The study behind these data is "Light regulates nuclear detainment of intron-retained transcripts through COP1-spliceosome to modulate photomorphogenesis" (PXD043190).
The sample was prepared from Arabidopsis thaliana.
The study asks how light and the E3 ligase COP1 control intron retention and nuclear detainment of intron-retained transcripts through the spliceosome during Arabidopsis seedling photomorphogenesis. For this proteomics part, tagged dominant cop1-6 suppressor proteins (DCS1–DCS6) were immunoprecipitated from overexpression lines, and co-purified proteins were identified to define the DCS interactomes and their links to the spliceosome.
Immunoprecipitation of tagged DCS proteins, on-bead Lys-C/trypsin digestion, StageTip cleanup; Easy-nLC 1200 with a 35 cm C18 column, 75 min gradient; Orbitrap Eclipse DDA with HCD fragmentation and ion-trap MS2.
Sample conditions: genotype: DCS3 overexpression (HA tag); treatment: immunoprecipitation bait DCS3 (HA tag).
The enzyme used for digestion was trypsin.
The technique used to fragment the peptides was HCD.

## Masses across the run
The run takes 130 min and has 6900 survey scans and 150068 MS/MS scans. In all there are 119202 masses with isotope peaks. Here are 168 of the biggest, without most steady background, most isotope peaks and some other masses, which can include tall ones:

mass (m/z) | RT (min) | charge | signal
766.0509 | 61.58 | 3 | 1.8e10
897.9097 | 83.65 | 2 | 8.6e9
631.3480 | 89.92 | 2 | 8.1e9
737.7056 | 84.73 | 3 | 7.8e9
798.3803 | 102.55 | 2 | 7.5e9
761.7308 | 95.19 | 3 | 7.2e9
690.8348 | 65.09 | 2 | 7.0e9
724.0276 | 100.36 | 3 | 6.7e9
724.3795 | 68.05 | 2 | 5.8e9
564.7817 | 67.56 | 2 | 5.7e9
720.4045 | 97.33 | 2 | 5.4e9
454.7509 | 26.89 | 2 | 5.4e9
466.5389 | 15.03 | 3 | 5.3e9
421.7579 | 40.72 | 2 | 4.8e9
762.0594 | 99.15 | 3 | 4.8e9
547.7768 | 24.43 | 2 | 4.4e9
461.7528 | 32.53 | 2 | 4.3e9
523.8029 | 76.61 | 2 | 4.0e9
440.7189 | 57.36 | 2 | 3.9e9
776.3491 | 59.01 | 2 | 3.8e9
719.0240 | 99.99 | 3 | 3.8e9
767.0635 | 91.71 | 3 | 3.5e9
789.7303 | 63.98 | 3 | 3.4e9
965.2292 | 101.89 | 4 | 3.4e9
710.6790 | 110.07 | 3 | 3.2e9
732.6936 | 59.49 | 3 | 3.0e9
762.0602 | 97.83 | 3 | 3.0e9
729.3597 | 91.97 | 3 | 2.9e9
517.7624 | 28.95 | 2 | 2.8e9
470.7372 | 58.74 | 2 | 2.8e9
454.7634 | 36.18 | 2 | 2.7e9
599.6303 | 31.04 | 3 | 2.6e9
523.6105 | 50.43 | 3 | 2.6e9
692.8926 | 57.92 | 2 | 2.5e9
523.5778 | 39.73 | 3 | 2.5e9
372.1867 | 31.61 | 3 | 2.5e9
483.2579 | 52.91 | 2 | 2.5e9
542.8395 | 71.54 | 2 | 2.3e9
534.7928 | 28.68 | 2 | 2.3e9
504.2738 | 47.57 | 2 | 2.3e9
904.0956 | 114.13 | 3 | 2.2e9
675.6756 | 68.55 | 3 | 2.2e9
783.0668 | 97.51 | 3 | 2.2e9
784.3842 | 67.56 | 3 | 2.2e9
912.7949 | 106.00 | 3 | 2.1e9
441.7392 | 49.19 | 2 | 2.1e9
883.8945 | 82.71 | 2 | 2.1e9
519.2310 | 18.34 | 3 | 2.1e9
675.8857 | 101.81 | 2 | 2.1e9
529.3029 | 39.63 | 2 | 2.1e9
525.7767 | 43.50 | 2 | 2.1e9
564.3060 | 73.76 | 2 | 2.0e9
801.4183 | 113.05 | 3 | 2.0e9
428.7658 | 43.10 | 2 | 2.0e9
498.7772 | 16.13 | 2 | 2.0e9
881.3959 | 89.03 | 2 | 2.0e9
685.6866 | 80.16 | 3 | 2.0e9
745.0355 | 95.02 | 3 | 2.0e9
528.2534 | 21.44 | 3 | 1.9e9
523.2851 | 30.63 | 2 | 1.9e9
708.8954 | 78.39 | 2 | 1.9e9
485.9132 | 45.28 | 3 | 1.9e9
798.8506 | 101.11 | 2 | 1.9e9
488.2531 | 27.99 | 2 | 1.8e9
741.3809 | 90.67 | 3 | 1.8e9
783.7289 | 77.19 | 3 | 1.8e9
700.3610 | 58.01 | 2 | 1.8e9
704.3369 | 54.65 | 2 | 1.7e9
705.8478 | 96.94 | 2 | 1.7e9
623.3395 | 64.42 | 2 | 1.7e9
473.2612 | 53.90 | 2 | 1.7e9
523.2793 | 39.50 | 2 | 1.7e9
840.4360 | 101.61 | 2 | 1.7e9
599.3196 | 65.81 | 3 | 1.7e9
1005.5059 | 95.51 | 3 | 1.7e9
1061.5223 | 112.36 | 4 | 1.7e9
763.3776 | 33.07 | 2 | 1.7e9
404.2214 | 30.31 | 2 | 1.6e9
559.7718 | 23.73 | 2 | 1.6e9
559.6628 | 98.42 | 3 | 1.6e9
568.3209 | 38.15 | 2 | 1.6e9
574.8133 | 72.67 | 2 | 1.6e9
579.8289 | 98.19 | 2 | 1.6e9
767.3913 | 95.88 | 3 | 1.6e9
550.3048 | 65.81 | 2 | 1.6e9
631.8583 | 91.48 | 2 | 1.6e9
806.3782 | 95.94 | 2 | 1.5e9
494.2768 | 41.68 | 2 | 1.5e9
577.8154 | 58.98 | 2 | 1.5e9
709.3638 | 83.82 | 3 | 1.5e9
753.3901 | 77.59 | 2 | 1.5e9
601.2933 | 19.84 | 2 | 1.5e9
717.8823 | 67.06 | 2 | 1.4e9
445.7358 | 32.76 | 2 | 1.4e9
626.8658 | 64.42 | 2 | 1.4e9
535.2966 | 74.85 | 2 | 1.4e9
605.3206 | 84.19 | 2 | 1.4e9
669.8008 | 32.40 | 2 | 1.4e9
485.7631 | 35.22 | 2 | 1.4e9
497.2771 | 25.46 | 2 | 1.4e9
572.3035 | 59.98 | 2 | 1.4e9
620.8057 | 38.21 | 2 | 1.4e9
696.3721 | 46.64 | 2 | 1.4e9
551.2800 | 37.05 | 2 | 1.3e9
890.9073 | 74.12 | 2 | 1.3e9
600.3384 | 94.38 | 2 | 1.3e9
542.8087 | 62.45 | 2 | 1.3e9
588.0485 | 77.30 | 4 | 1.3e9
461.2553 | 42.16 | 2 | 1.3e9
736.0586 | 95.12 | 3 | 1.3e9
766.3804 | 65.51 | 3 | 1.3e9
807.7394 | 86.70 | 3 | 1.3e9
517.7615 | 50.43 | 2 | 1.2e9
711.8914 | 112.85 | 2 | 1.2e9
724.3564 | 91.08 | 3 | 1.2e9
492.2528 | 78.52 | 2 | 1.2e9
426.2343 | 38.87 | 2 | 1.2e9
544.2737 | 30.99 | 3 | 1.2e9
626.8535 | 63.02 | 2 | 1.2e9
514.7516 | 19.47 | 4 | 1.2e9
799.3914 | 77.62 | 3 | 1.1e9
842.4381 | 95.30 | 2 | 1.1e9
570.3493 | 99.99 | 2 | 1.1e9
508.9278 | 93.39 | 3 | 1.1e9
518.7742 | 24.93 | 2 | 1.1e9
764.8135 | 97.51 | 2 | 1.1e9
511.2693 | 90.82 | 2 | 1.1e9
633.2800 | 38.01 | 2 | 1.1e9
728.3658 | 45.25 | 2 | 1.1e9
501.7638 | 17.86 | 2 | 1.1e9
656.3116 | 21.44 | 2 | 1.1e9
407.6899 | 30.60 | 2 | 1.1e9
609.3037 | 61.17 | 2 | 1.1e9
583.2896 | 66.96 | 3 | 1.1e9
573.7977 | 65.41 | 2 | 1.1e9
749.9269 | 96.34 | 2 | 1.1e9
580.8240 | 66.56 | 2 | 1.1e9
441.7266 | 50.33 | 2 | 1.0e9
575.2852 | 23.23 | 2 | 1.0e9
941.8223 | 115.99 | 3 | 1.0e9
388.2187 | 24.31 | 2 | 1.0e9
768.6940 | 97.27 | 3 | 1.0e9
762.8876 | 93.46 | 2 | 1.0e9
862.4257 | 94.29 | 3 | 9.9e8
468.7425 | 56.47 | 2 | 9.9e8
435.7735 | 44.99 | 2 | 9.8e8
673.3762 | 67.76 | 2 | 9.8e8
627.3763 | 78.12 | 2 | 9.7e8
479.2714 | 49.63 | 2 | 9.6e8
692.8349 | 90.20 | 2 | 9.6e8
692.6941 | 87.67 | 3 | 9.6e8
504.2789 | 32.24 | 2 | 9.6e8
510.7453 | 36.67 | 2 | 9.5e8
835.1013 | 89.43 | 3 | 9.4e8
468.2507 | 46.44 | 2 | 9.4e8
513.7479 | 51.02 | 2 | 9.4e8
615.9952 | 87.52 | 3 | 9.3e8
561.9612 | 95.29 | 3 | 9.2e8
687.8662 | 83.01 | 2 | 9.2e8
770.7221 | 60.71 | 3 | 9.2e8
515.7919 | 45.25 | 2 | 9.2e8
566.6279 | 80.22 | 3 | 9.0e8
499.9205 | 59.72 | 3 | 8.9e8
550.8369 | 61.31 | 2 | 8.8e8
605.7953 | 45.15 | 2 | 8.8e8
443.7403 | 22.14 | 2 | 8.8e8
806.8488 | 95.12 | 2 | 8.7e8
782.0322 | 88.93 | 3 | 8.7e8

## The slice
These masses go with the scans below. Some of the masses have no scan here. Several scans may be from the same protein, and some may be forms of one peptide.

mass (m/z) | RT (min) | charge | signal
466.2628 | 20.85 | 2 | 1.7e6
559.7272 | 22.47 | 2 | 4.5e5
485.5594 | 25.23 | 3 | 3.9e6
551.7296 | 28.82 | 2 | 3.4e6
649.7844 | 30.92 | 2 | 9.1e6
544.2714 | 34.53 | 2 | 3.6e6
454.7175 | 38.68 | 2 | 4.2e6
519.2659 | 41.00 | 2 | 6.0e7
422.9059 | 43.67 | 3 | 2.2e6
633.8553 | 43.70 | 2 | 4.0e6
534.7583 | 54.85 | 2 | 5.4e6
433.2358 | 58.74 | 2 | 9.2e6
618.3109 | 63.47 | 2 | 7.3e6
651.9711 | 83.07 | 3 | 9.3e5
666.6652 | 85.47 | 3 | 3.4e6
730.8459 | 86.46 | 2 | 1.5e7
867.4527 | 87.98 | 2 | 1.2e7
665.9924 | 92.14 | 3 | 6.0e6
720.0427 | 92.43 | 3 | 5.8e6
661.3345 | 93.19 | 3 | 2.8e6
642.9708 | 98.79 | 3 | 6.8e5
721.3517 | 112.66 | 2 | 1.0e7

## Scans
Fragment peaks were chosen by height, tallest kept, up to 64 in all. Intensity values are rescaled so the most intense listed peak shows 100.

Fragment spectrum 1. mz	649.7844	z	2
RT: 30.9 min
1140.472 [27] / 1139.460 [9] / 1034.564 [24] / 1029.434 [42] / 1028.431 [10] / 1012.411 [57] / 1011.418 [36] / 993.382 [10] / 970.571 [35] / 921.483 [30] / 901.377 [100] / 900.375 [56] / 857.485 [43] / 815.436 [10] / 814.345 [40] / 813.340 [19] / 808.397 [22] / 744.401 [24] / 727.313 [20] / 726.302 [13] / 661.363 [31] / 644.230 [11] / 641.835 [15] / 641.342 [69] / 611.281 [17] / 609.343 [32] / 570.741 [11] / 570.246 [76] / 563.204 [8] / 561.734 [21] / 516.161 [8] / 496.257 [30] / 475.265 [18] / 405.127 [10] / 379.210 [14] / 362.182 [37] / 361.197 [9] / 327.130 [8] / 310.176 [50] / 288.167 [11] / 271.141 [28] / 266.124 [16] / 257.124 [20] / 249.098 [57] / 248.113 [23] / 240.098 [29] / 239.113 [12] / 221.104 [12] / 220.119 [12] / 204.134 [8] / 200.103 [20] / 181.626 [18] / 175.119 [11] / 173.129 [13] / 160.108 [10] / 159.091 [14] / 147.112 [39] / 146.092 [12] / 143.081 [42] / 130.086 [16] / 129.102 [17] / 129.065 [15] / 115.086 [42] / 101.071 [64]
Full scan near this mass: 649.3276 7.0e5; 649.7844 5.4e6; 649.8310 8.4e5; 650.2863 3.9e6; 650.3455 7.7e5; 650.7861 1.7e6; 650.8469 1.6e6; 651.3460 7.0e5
Best hit: AAQQSSDDWYK (confidence 0.99)
Protein: Membrane-associated protein VIPP1, chloroplastic (VIPP1, O80796)
Identified fragments:
  101.071 immonium Q
  115.086 a2
  129.102 y1-H2O
  130.086 y1-NH3
  143.081 b2
  147.112 y1
  159.091 immonium W
  271.141 b3
  310.176 y2
  405.127 internal SSDD
  496.257 y3
  611.281 y4
  726.302 y5
  813.340 y6
  900.375 y7
  1028.431 y8
  1139.460 y9-NH3

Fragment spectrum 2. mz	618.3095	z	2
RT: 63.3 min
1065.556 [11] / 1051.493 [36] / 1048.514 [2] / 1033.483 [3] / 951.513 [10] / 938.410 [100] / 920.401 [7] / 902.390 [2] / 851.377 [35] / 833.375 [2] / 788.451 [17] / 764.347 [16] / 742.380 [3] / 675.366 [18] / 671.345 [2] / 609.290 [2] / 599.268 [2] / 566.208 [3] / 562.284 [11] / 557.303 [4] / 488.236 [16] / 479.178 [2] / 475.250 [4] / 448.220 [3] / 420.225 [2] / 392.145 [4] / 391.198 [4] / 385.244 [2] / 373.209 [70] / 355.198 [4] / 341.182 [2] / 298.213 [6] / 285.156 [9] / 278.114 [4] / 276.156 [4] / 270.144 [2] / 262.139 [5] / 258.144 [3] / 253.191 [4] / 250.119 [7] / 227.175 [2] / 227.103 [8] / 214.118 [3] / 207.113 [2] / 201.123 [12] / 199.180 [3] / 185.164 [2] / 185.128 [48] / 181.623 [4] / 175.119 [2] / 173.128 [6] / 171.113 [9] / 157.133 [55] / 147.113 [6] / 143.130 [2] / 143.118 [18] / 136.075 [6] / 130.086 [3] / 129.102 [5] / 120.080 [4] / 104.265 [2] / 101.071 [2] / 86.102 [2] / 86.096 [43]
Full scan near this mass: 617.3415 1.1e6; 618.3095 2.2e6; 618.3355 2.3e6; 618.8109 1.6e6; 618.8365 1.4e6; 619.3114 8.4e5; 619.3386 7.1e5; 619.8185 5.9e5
Best hit: ALISSFEDPEK (confidence 0.99)
Protein: Membrane-associated protein VIPP1, chloroplastic (VIPP1, O80796)
Identified fragments:
  86.096 immonium L/I
  120.080 immonium F
  129.102 y1-H2O
  130.086 y1-NH3
  147.113 y1
  157.133 a2
  173.128 internal IS-CO
  185.128 b2
  199.180 internal LI-CO
  201.123 internal IS
  227.103 internal PE
  227.175 internal LI
  258.144 y2-H2O
  276.156 y2
  298.213 b3
  355.198 y3-H2O
  373.209 y3
  385.244 b4
  392.145 internal FED
  479.178 internal SFED
  488.236 y4
  599.268 y5-H2O
  764.347 y6
  833.375 y7-H2O
  851.377 y7
  920.401 y8-H2O
  938.410 y8
  1033.483 y9-H2O
  1051.493 y9

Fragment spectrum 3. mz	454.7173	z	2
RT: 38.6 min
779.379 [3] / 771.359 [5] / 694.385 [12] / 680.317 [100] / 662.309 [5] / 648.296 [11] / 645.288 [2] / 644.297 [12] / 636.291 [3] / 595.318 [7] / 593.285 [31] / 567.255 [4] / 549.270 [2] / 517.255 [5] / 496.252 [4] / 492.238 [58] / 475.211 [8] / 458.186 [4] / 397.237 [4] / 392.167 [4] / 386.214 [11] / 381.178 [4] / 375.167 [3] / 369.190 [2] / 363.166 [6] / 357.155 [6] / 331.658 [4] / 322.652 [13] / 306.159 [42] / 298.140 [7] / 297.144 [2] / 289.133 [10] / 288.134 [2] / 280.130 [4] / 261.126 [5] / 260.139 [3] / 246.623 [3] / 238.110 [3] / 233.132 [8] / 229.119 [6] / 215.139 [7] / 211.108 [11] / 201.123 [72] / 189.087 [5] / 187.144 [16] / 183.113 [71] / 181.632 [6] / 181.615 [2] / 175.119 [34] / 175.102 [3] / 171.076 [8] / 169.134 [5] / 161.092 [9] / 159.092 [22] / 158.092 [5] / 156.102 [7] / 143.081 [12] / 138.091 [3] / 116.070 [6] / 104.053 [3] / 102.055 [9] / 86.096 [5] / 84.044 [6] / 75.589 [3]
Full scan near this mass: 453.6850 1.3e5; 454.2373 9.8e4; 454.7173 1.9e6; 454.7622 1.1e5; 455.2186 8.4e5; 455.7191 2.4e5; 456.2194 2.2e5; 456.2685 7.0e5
Best hit: EVSTWMR (confidence 0.99)
Protein: Shewanella-like protein phosphatase 1 (SLP1, Q8L774)
Identified fragments:
  84.044 immonium E-H2O
  102.055 a1
  104.053 immonium M
  158.092 y1-NH3
  159.092 immonium W
  161.092 internal ST-CO
  171.076 internal ST-H2O
  175.119 y1
  189.087 internal ST
  201.123 a2
  211.108 b2-H2O
  229.119 b2
  260.139 internal TW-CO
  288.134 internal TW
  289.133 y2-NH3
  297.144 y4(2+)
  298.140 b3-H2O
  306.159 y2
  331.658 y5-H2O(2+)
  357.155 internal STW-H2O
  375.167 internal STW
  475.211 y3-NH3
  492.238 y3
  593.285 y4
  662.309 y5-H2O
  680.317 y5
  779.379 y6

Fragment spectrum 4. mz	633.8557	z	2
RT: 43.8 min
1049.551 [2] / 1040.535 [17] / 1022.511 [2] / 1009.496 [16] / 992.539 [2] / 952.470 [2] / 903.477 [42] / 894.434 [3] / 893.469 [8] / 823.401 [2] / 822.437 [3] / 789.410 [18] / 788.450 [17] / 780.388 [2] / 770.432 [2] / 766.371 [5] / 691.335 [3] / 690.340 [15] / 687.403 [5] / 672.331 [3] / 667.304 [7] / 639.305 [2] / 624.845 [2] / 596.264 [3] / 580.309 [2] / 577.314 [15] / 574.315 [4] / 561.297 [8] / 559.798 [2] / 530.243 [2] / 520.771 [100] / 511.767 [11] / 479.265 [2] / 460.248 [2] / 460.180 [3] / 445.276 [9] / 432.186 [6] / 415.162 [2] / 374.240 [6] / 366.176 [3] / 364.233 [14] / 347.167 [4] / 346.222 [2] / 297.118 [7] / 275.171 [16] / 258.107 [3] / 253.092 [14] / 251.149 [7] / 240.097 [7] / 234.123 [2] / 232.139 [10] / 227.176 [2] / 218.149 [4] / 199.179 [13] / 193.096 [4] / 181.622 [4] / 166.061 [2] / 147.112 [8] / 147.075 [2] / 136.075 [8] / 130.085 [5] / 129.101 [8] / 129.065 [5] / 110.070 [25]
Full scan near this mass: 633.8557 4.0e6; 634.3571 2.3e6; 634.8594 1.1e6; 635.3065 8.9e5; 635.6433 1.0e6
Best hit: ILHDTLEAVGAK (confidence 0.99)
Protein: Shewanella-like protein phosphatase 1 (SLP1, Q8L774)
Identified fragments:
  110.070 immonium H
  129.065 internal GA
  129.101 y1-H2O
  130.085 y1-NH3
  147.112 y1
  199.179 a2
  218.149 y2
  227.176 b2
  251.149 internal LH
  253.092 internal HD
  275.171 y3
  346.222 b3-H2O
  364.233 b3
  366.176 internal LHD
  374.240 y4
  445.276 y5
  479.265 b4
  511.767 y10-H2O(2+)
  520.771 y10(2+)
  574.315 y6
  577.314 y11(2+)
  580.309 b5
  624.845 prec-H2O(2+)
  687.403 y7
  770.432 y8-H2O
  788.450 y8
  822.437 b7
  893.469 b8
  903.477 y9
  992.539 b9
  1040.535 y10
  1049.551 b10

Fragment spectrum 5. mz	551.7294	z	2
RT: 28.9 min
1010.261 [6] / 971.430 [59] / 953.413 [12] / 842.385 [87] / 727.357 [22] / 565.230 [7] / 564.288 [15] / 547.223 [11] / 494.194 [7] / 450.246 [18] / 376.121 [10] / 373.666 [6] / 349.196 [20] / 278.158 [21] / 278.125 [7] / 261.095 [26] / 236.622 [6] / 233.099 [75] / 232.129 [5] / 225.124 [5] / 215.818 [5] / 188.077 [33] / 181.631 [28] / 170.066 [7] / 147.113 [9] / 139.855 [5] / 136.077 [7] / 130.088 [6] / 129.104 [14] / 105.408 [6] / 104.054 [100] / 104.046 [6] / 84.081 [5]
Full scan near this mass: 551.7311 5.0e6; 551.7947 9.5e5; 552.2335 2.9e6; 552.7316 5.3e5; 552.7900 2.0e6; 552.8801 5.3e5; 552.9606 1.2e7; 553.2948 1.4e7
Best hit: MEDYNTAMK (confidence 0.99)
Protein: Phosphoglucan phosphatase LSF2, chloroplastic (LSF2, Q9SRK5)
Identified fragments:
  84.081 immonium K-NH3
  104.054 immonium M
  129.104 y1-H2O
  130.088 y1-NH3
  136.077 immonium Y
  147.113 y1
  233.099 a2
  261.095 b2
  278.158 y2
  349.196 y3
  376.121 b3
  450.246 y4
  494.194 internal DYNT
  564.288 y5
  727.357 y6
  842.385 y7
  953.413 y8-H2O
  971.430 y8

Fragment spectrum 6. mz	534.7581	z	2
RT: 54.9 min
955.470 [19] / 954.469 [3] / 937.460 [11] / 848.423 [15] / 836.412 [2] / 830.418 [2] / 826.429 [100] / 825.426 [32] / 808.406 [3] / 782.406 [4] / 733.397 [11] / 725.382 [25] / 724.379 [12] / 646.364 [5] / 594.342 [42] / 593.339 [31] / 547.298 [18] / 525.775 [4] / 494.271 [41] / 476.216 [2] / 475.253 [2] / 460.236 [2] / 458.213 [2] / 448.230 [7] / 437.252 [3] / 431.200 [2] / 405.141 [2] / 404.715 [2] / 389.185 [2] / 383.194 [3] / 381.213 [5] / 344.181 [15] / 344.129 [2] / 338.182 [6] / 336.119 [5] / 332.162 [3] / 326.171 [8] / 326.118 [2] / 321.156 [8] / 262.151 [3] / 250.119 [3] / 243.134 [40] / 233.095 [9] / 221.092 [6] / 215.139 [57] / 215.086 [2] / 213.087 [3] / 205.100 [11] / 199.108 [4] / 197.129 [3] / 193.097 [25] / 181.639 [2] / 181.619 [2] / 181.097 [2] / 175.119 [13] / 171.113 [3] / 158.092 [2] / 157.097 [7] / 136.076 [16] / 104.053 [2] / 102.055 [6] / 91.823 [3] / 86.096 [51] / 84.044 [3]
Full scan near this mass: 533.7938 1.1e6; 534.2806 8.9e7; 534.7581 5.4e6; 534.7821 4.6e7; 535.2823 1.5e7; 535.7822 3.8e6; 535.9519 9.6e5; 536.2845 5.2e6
Best hit: GYDSVVWSR (confidence 0.99)
Protein: Shewanella-like protein phosphatase 1 (SLP1, Q8L774)
Identified fragments:
  136.076 immonium Y
  158.092 y1-NH3
  175.119 y1
  193.097 a2
  221.092 b2
  262.151 y2
  336.119 b3
  405.141 b4-H2O
  431.200 y3-NH3
  448.230 y3
  547.298 y4
  646.364 y5
  733.397 y6
  830.418 y7-H2O
  848.423 y7
Another precursor seems to contribute: LETMVGVYR/2 at m/z 534.28, with b2 243.134, y2 338.182, b3 344.181, y3 437.252, y4 494.271, y5 593.339, y6 724.379, y7 825.426, y8 954.469

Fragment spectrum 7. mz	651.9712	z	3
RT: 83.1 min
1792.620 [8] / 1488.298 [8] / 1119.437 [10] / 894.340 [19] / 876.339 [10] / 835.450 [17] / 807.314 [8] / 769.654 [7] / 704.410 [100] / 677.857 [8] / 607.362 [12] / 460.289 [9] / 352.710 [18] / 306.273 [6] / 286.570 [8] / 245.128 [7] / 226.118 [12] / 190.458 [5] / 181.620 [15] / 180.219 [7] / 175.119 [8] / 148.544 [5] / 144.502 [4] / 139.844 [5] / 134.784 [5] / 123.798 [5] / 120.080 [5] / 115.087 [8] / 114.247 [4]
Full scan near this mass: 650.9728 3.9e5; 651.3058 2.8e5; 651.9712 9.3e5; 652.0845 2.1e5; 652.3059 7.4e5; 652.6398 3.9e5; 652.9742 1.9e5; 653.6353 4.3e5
Best hit: SPTNYEDSPQMPFIATR (confidence 0.90)
Protein: Shewanella-like protein phosphatase 1 (SLP1, Q8L774)
Identified fragments:
  120.080 immonium F
  175.119 y1
  226.118 internal PQ
  245.128 internal PF
  352.710 y6(2+)
  460.289 y4
  607.362 y5
  704.410 y6
  807.314 b7
  835.450 y7
  876.339 b8-H2O
  894.340 b8

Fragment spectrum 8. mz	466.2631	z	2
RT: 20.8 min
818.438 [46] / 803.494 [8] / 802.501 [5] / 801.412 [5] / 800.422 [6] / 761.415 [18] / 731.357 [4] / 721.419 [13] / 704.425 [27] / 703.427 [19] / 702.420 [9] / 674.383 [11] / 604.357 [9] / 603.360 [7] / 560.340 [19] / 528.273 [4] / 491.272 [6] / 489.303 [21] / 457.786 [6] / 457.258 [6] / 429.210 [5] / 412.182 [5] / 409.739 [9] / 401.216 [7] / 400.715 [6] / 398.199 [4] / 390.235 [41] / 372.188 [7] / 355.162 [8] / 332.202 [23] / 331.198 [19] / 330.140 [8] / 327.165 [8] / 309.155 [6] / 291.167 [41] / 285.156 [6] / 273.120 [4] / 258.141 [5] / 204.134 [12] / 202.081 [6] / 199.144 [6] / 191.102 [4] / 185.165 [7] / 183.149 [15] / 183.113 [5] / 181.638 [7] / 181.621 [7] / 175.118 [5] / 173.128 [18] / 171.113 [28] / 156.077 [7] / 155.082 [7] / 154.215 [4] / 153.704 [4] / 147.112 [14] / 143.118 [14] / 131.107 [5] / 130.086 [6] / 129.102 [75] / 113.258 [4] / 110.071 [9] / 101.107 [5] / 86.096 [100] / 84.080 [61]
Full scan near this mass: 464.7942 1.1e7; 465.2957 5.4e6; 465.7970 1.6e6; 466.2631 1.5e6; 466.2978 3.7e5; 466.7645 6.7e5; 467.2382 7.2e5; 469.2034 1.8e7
Best hit: LGSNAVVSGK (confidence 0.99)
Protein: NAD kinase 2, chloroplastic (NADK2, Q9C5W3)
Identified fragments:
  84.080 immonium K-NH3
  86.096 immonium L/I
  101.107 immonium K
  129.102 y1-H2O
  130.086 y1-NH3
  143.118 a2
  147.112 y1
  171.113 b2
  199.144 internal VV
  202.081 internal SN
  204.134 y2
  258.141 b3
  273.120 internal SNA
  285.156 internal NAV
  291.167 y3
  330.140 internal GSNA
  355.162 b4-NH3
  372.188 b4
  390.235 y4
  400.715 y9-H2O(2+)
  457.258 prec-H2O(2+)
  489.303 y5
  560.340 y6
  674.383 y7
  761.415 y8
  800.422 y9-H2O
  801.412 y9-NH3
  818.438 y9

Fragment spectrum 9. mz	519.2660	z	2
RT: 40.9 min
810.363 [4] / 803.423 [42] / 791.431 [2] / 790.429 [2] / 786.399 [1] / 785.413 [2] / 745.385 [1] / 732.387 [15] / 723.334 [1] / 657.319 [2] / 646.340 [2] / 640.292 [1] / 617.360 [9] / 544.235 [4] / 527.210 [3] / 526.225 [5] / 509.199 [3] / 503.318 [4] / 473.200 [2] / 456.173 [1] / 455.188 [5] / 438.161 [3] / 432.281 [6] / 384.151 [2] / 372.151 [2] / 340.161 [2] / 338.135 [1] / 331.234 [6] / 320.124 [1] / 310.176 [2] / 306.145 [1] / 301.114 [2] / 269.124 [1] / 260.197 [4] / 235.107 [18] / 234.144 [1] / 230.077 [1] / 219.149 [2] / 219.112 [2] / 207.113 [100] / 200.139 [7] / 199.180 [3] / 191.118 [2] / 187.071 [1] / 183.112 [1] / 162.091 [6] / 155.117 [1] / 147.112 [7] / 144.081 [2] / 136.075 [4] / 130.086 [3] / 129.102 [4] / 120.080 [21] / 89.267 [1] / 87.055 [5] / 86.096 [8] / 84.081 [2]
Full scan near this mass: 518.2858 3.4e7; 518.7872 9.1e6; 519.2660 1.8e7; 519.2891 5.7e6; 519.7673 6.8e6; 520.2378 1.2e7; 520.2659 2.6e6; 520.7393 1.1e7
Best hit: SFADNATALK (confidence 0.99)
Protein: Membrane-associated protein VIPP1, chloroplastic (VIPP1, O80796)
Identified fragments:
  84.081 immonium K-NH3
  86.096 immonium L/I
  87.055 immonium N
  120.080 immonium F
  129.102 y1-H2O
  130.086 y1-NH3
  147.112 y1
  187.071 internal AD
  191.118 internal FA-CO
  207.113 a2
  219.112 internal FA
  230.077 internal DN
  235.107 b2
  260.197 y2
  301.114 internal ADN
  306.145 b3
  331.234 y3
  372.151 internal ADNA
  432.281 y4
  503.318 y5
  617.360 y6
  732.387 y7
  785.413 y8-H2O
  786.399 y8-NH3
  803.423 y8

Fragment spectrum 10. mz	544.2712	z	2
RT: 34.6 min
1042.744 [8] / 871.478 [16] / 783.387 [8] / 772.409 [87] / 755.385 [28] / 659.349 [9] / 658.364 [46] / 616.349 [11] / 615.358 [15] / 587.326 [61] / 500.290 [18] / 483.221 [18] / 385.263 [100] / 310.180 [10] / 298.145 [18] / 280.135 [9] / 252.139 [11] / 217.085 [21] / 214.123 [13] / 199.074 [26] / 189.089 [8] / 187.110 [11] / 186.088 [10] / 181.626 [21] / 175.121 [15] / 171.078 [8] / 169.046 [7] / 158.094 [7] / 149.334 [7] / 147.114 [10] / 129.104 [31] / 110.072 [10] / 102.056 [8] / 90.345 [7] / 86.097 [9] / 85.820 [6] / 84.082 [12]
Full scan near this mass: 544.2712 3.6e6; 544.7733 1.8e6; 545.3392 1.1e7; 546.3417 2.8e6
Best hit: ESVNASDPLR (confidence 0.99)
Protein: Transcription elongation factor TFIIS (TFIIS, Q9ZVH8)
Identified fragments:
  86.097 immonium L/I
  102.056 a1
  158.094 y1-NH3
  175.121 y1
  186.088 internal NA
  187.110 internal SV
  189.089 a2
  199.074 b2-H2O
  214.123 internal VN
  217.085 b2
  298.145 b3-H2O
  385.263 y3
  483.221 b5-H2O
  500.290 y4
  587.326 y5
  658.364 y6
  755.385 y7-NH3
  772.409 y7
  871.478 y8

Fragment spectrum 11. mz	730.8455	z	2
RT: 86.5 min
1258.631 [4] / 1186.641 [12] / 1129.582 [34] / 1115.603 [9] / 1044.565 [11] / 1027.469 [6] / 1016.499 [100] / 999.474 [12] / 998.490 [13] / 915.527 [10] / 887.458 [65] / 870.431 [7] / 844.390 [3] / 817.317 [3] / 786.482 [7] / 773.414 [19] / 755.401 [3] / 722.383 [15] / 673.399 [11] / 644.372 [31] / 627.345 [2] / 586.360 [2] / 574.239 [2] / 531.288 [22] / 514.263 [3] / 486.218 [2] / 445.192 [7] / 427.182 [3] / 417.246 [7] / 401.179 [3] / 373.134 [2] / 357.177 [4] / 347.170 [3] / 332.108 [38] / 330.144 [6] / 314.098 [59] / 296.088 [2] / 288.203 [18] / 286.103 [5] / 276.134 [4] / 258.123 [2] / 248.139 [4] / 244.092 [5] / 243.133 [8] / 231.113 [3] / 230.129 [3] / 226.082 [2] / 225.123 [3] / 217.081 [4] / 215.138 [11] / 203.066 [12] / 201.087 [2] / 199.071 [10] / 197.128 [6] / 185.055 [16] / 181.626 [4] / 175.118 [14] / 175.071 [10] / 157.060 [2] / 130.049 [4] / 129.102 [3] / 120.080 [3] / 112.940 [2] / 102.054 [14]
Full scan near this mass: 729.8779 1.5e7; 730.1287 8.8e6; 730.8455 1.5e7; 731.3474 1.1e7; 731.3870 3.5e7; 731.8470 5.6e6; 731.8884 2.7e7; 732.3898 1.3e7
Best hit: DSEIENELNELR (confidence 0.99)
Protein: Membrane-associated protein VIPP1, chloroplastic (VIPP1, O80796)
Identified fragments:
  102.054 immonium E
  175.071 a2
  175.118 y1
  185.055 b2-H2O
  199.071 internal SE-H2O
  203.066 b2
  215.138 internal EI-CO
  217.081 internal SE
  225.123 internal EI-H2O
  226.082 internal EN-H2O
  243.133 internal EI
  244.092 internal EN
  288.203 y2
  314.098 b3-H2O
  332.108 b3
  357.177 internal IEN
  373.134 internal ENE
  417.246 y3
  427.182 b4-H2O
  445.192 b4
  486.218 internal EIEN
  514.263 y4-NH3
  531.288 y4
  574.239 b5
  627.345 y5-NH3
  644.372 y5
  755.401 y6-H2O
  773.414 y6
  817.317 b7
  870.431 y7-NH3
  887.458 y7
  998.490 y8-H2O
  999.474 y8-NH3
  1016.499 y8
  1129.582 y9
  1258.631 y10
Another precursor seems to contribute: QFAAEEISAQVLR/2 at m/z 731.39, with b2 276.134, b3 347.170, y6 673.399, y7 786.482, y8 915.527, y9 1044.565, y10 1115.603, y11 1186.641

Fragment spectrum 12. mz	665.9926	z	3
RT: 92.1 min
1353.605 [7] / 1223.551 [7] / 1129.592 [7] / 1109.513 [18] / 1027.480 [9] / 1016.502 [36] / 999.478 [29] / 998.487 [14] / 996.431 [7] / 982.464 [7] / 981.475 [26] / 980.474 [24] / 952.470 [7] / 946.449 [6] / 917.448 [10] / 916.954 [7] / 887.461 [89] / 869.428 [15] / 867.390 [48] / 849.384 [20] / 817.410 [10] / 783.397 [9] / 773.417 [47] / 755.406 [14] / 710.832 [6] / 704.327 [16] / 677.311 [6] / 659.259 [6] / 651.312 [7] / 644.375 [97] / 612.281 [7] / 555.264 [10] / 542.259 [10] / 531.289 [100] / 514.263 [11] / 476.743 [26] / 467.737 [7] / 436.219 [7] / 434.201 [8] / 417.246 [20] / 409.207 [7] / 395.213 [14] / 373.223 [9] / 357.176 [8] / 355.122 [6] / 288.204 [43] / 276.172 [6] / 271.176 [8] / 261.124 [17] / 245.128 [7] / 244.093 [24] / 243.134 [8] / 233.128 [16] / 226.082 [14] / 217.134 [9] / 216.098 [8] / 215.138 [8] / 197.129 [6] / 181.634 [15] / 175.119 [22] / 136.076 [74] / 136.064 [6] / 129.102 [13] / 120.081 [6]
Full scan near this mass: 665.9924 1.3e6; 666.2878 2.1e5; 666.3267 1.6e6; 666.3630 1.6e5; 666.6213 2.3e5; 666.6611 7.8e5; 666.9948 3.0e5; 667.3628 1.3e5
Compared with scan 11, this peptide measures about 535.28 Da heavier. The peaks in common include scan 11's y2, y3, y4, y5, y6, y7, y8 and y9. Shifted by that mass: that scan's b3 to 867.390 (b7 here), b4 to 980.474 (b8 here), b5 to 1109.513 (b9 here).
Best hit: YPFKDSEIENELNELR (confidence 0.99)
Protein: Membrane-associated protein VIPP1, chloroplastic (VIPP1, O80796)
Identified fragments:
  120.081 immonium F
  136.076 immonium Y
  175.119 y1
  215.138 internal EI-CO
  216.098 internal EN-CO
  217.134 internal PF-CO
  226.082 internal EN-H2O
  233.128 a2
  243.134 internal EI
  244.093 internal EN
  245.128 internal PF
  261.124 b2
  271.176 y2-NH3
  276.172 internal FK
  288.204 y2
  357.176 internal IEN
  373.223 internal PFK
  417.246 y3
  434.201 b7(2+)
  514.263 y4-NH3
  531.289 y4
  555.264 b9(2+)
  612.281 b10(2+)
  644.375 y5
  651.312 b5
  704.327 internal PFKDSE
  755.406 y6-H2O
  773.417 y6
  849.384 b7-H2O
  867.390 b7
  887.461 y7
  916.954 y15(2+)
  917.448 y15(2+) isotope
  980.474 b8
  981.475 b8 isotope
  998.487 y8-H2O
  999.478 y8-NH3
  1016.502 y8
  1109.513 b9
  1129.592 y9
  1223.551 b10

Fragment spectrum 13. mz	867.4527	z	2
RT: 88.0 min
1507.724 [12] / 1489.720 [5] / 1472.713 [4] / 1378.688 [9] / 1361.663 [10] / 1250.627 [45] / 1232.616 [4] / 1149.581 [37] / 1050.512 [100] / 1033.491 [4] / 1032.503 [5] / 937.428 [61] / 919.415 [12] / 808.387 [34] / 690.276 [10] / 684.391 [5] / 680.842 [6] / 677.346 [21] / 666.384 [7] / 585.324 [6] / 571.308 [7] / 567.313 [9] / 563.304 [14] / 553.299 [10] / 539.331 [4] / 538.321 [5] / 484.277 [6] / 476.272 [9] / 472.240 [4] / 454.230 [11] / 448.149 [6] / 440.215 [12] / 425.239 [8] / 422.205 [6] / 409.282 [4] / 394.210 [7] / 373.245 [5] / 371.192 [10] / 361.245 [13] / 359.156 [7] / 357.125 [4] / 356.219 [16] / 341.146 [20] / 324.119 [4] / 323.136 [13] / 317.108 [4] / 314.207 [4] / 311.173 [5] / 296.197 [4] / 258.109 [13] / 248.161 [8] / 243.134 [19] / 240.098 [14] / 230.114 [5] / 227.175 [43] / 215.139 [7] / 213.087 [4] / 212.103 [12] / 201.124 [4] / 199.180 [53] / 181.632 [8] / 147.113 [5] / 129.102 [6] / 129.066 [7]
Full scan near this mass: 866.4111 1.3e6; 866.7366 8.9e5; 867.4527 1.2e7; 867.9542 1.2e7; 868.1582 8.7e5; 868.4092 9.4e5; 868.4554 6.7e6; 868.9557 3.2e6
Best hit: ILEQTVIEMNSDLTK (confidence 0.99)
Protein: Membrane-associated protein VIPP1, chloroplastic (VIPP1, O80796)
Identified fragments:
  129.102 y1-H2O
  147.113 y1
  199.180 a2
  201.124 internal TV
  212.103 internal QT-H2O
  215.139 internal LT
  227.175 b2
  230.114 internal QT
  240.098 internal EQ-H2O
  243.134 internal LE
  248.161 y2
  258.109 internal EQ
  296.197 internal TVI-H2O
  314.207 internal TVI
  317.108 internal NSD
  341.146 internal EQT-H2O
  356.219 b3
  359.156 internal EQT
  361.245 y3
  371.192 internal LEQ
  448.149 internal MNSD
  472.240 internal LEQT
  476.272 y4
  484.277 b4
  563.304 y5
  567.313 b5-H2O
  585.324 b5
  666.384 b6-H2O
  677.346 y6
  680.842 y12-H2O(2+)
  684.391 b6
  808.387 y7
  919.415 y8-H2O
  937.428 y8
  1032.503 y9-H2O
  1033.491 y9-NH3
  1050.512 y9
  1149.581 y10
  1232.616 y11-H2O
  1250.627 y11
  1361.663 y12-NH3
  1378.688 y12
  1489.720 y13-H2O
  1507.724 y13

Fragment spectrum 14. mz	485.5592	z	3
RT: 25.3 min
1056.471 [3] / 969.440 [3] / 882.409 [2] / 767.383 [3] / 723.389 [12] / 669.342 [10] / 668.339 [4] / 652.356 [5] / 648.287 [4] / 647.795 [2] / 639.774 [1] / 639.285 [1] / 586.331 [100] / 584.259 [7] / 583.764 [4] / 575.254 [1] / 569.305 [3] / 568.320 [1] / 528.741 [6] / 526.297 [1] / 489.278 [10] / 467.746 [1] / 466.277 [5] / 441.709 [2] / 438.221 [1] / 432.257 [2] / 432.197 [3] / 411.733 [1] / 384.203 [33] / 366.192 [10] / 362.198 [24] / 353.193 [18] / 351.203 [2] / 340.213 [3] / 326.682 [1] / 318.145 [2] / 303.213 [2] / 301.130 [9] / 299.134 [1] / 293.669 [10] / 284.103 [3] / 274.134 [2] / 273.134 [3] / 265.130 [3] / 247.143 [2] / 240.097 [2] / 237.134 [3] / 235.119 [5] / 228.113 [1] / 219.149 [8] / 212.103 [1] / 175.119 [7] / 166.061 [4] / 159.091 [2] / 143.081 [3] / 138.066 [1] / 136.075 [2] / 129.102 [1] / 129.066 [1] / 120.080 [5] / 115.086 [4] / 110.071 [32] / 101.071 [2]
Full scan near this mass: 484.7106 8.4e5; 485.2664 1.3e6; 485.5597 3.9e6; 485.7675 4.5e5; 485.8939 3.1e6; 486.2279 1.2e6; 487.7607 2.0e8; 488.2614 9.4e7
Compared with scan 1, the neutral mass is about 156.10 Da heavier. Recurring here: scan 1's b2. Moved by the same mass: that scan's y1 to 303.213 (y2 here), y2 to 466.277 (y3 here), y3 to 652.356 (y4 here), y4 to 767.383 (y5 here), y5 to 882.409 (y6 here).
Best hit: AAQQSSDDWYKR (confidence 0.99)
Protein: Membrane-associated protein VIPP1, chloroplastic (VIPP1, O80796)
Identified fragments:
  101.071 immonium Q
  115.086 a2
  136.075 immonium Y
  143.081 b2
  159.091 immonium W
  175.119 y1
  303.213 y2
  326.682 y4(2+)
  441.709 y6(2+)
  466.277 y3
  528.741 y8(2+)
  583.764 y9-H2O(2+)
  584.259 y9-NH3(2+)
  647.795 y10-H2O(2+)
  648.287 y10-NH3(2+)
  652.356 y4
  767.383 y5
  882.409 y6
  969.440 y7
  1056.471 y8

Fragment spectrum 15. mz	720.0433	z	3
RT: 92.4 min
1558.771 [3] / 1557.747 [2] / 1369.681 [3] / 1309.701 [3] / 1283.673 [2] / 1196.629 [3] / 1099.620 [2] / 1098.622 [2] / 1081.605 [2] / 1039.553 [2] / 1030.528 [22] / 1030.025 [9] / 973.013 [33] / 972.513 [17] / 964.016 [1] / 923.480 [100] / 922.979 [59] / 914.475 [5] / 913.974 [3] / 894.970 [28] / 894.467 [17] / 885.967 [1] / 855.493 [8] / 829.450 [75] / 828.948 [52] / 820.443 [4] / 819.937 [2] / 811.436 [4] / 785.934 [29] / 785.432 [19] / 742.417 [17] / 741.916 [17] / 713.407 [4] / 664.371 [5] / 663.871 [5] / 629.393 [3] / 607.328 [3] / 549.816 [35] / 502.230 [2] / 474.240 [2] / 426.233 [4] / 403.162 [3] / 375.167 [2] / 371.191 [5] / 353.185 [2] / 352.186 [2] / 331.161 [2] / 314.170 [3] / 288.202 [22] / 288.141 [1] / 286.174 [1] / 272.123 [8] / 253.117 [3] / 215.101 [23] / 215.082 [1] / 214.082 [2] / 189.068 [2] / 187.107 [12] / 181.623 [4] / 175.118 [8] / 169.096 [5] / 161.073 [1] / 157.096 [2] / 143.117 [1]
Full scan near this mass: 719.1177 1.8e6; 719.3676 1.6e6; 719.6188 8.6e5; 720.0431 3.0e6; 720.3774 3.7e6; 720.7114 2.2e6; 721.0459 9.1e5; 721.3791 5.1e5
Best hit: VDVGMSSGVLDSRPEVLEIR (confidence 0.99)
Protein: Shewanella-like protein phosphatase 1 (SLP1, Q8L774)
Identified fragments:
  157.096 internal VG
  161.073 internal GM-CO
  175.118 y1
  187.107 a2
  189.068 internal GM
  215.101 b2
  272.123 internal DVG
  286.174 a3
  288.202 y2
  314.170 b3
  331.161 internal SSGV
  371.191 b4
  375.167 internal VGMS
  403.162 internal DVGM
  474.240 a5
  502.230 b5
  549.816 y9(2+)
  607.328 y10(2+)
  629.393 y5
  663.871 y11(2+)
  664.371 y11(2+) isotope
  713.407 y12(2+)
  741.916 y13(2+)
  742.417 y13(2+) isotope
  785.432 y14(2+)
  785.934 y14(2+) isotope
  819.937 y15-H2O(2+)
  828.948 y15(2+)
  829.450 y15(2+) isotope
  855.493 y7
  894.467 y16(2+)
  894.970 y16(2+) isotope
  913.974 y17-H2O(2+)
  914.475 y17-H2O(2+) isotope
  922.979 y17(2+)
  923.480 y17(2+) isotope
  972.513 y18(2+)
  973.013 y18(2+) isotope
  1030.025 y19(2+)
  1081.605 y9-NH3
  1098.622 y9
  1099.620 y9 isotope
  1196.629 y10-NH3
  1309.701 y11-NH3

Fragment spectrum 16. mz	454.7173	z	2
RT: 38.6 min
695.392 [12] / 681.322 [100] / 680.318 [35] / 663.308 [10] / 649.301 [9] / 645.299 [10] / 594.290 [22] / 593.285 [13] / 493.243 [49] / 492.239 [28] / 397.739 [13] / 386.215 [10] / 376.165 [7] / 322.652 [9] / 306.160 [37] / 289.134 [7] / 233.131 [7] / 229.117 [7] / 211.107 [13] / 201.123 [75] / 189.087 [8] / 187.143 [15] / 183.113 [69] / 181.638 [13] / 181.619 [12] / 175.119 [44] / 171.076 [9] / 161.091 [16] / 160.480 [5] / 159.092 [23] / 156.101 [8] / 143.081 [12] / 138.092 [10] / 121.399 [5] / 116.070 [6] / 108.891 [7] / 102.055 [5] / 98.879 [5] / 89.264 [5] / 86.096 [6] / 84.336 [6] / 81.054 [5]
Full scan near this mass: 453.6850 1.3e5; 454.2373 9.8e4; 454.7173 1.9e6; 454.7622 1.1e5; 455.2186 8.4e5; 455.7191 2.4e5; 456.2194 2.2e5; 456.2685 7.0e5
Same precursor as scan 3 and at about the same time. Recurring here: that scan's b2, y1, y2, y3, y4 and y5.
Best hit: EVSTWMR (confidence 0.98)
Protein: Shewanella-like protein phosphatase 1 (SLP1, Q8L774)
Identified fragments:
  102.055 a1
  159.092 immonium W
  175.119 y1
  201.123 a2
  211.107 b2-H2O
  229.117 b2
  289.134 y2-NH3
  306.160 y2
  492.239 y3
  593.285 y4
  680.318 y5

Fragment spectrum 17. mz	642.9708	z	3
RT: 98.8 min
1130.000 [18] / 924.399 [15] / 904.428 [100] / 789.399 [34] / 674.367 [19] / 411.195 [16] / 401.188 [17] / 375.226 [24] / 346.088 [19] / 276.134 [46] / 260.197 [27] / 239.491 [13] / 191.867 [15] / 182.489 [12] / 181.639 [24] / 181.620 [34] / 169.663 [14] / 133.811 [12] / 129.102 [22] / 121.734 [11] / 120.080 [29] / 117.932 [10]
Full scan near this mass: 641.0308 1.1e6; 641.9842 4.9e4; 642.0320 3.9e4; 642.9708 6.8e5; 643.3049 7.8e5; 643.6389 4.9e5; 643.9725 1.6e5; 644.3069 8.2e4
Best hit: FQMLETSSVDDDLADLK (confidence 0.90)
Protein: Membrane-associated protein VIPP1, chloroplastic (VIPP1, O80796)
Identified fragments:
  120.080 immonium F
  129.102 y1-H2O
  260.197 y2
  276.134 b2
  346.088 internal DDD
  375.226 y3
  674.367 y6
  789.399 y7
  904.428 y8
  924.399 b8

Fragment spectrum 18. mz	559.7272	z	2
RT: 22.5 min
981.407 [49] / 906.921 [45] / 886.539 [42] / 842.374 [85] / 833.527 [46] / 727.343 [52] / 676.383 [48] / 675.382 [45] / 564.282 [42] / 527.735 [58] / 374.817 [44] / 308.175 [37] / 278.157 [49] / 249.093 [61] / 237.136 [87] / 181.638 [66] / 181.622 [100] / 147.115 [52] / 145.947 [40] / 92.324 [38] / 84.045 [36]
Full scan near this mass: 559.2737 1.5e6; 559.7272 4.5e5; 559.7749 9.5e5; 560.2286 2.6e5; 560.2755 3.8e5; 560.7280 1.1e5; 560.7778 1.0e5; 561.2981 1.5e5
Against scan 5, this peptide measures about 16.00 Da heavier. The peaks in common include that scan's y1, y2, y5, y6 and y7.
Best hit: M[+15.9949]EDYNTAMK (confidence 0.99)
Protein: Phosphoglucan phosphatase LSF2, chloroplastic (LSF2, Q9SRK5)
Identified fragments:
  84.045 immonium E-H2O
  147.115 y1
  249.093 a2
  278.157 y2
  527.735 prec-CH4SO(2+)
  564.282 y5
  727.343 y6
  842.374 y7

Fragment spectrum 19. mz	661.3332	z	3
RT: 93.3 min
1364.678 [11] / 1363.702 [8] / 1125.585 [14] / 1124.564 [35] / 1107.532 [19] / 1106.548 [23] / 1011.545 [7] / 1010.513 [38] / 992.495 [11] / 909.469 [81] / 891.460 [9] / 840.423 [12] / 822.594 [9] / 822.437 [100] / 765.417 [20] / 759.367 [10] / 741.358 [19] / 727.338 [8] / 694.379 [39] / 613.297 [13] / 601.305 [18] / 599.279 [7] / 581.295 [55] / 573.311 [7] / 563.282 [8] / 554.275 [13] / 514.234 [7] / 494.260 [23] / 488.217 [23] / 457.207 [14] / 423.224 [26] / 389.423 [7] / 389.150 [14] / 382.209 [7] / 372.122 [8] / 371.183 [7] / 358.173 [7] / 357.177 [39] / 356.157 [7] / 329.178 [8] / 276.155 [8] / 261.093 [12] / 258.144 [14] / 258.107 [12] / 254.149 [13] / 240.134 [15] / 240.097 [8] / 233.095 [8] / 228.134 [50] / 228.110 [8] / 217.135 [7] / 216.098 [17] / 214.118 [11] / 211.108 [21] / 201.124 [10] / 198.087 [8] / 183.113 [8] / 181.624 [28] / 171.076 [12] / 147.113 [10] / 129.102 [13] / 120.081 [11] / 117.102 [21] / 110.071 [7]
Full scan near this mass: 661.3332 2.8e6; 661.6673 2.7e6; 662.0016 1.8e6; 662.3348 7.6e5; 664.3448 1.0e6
Best hit: VQEMIGTVNTSGALSAFEK (confidence 0.99)
Protein: Membrane-associated protein VIPP1, chloroplastic (VIPP1, O80796)
Identified fragments:
  120.081 immonium F
  129.102 y1-H2O
  147.113 y1
  183.113 internal TV-H2O
  198.087 internal NT-H2O
  201.124 internal TV
  211.108 b2-NH3
  214.118 internal VN
  216.098 internal NT
  228.134 b2
  233.095 internal EM-CO
  240.097 internal QE-H2O
  258.107 internal QE
  258.144 y2-H2O
  261.093 internal EM
  276.155 y2
  329.178 a3
  357.177 b3
  389.150 internal QEM
  423.224 y3
  488.217 b4
  494.260 y4
  554.275 y11-NH3(2+)
  563.282 y5-H2O
  573.311 a5
  581.295 y5
  601.305 b5
  694.379 y6
  741.358 b7-H2O
  759.367 b7
  765.417 y7
  822.437 y8
  840.423 b8-H2O
  891.460 y9-H2O
  909.469 y9
  992.495 y10-H2O
  1010.513 y10
  1106.548 y11-H2O
  1107.532 y11-NH3
  1124.564 y11
  1363.702 y14-H2O
  1364.678 y14-NH3

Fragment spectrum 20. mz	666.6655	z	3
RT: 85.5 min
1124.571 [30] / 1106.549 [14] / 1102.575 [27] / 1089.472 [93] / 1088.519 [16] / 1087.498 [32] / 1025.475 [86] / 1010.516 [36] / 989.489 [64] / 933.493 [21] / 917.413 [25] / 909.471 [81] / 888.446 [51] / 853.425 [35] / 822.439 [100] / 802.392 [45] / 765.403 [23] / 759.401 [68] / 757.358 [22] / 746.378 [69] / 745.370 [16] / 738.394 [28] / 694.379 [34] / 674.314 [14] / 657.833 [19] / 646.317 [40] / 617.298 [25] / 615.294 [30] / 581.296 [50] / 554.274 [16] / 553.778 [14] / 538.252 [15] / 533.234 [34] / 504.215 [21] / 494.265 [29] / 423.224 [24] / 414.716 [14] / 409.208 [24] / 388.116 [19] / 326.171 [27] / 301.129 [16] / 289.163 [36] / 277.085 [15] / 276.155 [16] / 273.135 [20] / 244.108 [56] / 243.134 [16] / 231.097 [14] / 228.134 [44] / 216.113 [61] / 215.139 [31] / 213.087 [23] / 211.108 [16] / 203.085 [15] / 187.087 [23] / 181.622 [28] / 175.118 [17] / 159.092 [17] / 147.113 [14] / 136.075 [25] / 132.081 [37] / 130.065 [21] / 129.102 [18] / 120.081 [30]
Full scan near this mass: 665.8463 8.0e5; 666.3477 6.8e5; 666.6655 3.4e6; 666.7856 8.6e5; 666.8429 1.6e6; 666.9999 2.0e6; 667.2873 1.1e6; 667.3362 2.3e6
Against scan 19, the neutral mass is about 16.00 Da heavier. Shared peaks include scan 19's y4, y5, y6, y7, y8, y9, y10 and y11. Moved by the same mass: scan 19's b4 to 504.215, b5 to 617.298.
Best hit: VQEM[+15.9949]IGTVNTSGALSAFEK (confidence 0.99)
Protein: Membrane-associated protein VIPP1, chloroplastic (VIPP1, O80796)
Identified fragments:
  120.081 immonium F
  129.102 y1-H2O
  147.113 y1
  211.108 b2-NH3
  228.134 b2
  276.155 y2
  423.224 y3
  494.265 y4
  504.215 b4
  553.778 y11-H2O(2+)
  554.274 y11-NH3(2+)
  581.296 y5
  617.298 b5
  674.314 b6
  694.379 y6
  757.358 b7-H2O
  765.403 y7
  822.439 y8
  909.471 y9
  1010.516 y10
  1106.549 y11-H2O
  1124.571 y11

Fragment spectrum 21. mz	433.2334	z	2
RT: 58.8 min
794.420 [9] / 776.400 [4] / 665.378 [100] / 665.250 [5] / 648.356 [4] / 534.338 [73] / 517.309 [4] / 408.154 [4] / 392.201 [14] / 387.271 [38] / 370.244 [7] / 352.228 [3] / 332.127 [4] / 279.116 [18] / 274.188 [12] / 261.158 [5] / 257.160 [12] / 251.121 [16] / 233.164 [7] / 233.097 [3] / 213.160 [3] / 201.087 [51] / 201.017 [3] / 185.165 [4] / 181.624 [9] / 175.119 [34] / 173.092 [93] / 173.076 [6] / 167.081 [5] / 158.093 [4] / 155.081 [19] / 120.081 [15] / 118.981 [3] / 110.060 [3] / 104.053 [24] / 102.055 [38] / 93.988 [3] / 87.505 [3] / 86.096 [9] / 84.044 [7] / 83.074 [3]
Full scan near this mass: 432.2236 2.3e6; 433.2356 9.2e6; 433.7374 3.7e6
Best hit: AEMFLVR (confidence 0.99)
Protein: NAD kinase 2, chloroplastic (NADK2, Q9C5W3)
Identified fragments:
  84.044 immonium E-H2O
  86.096 immonium L/I
  102.055 immonium E
  104.053 immonium M
  120.081 immonium F
  158.093 y1-NH3
  173.092 a2
  175.119 y1
  185.165 internal LV-CO
  201.087 b2
  213.160 internal LV
  233.164 internal FL-CO
  251.121 internal MF-CO
  257.160 y2-NH3
  261.158 internal FL
  274.188 y2
  279.116 internal MF
  332.127 b3
  370.244 y3-NH3
  387.271 y3
  392.201 internal MFL
  517.309 y4-NH3
  534.338 y4
  648.356 y5-NH3
  665.378 y5
  794.420 y6

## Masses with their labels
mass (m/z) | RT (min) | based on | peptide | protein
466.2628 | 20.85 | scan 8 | LGSNAVVSGK | NADK2
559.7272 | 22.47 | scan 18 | M[+15.9949]EDYNTAMK | LSF2
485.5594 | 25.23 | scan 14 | AAQQSSDDWYKR | VIPP1
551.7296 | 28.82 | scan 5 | MEDYNTAMK | LSF2
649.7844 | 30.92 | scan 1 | AAQQSSDDWYK | VIPP1
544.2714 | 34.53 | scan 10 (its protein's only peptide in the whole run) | ESVNASDPLR | TFIIS (rests on one peptide)
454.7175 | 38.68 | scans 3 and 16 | EVSTWMR | SLP1
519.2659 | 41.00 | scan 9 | SFADNATALK | VIPP1
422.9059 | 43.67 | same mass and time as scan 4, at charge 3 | ILHDTLEAVGAK | SLP1
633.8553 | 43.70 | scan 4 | ILHDTLEAVGAK | SLP1
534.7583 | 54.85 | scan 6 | GYDSVVWSR | SLP1
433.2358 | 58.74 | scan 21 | AEMFLVR | NADK2
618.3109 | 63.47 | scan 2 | ALISSFEDPEK | VIPP1
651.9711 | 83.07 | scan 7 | SPTNYEDSPQMPFIATR | SLP1
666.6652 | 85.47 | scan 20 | VQEM[+15.9949]IGTVNTSGALSAFEK | VIPP1
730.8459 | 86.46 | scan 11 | DSEIENELNELR | VIPP1
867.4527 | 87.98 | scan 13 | ILEQTVIEMNSDLTK | VIPP1
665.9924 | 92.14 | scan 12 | YPFKDSEIENELNELR | VIPP1
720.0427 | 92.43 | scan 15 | VDVGMSSGVLDSRPEVLEIR | SLP1
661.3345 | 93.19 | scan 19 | VQEMIGTVNTSGALSAFEK | VIPP1
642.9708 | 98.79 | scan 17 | FQMLETSSVDDDLADLK | VIPP1
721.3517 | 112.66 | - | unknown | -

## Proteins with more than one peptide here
- Scans 1, 2, 9, 11, 12, 13, 14, 17, 19 and 20: 9 peptides of Membrane-associated protein VIPP1, chloroplastic (VIPP1, O80796). These scans cover residues 88-113, 134-145, 167-176, 223-241, 268-284 and 309-324 of its 330 residues.
- Scans 3, 4, 6, 7, 15 and 16: 5 peptides of Shewanella-like protein phosphatase 1 (SLP1, Q8L774). These scans cover residues 260-292, 312-323 and 347-366 of its 389 residues.
- Scans 8 and 21: 2 peptides of NAD kinase 2, chloroplastic (NADK2, Q9C5W3). These scans cover residues 402-411 and 637-643 of its 985 residues.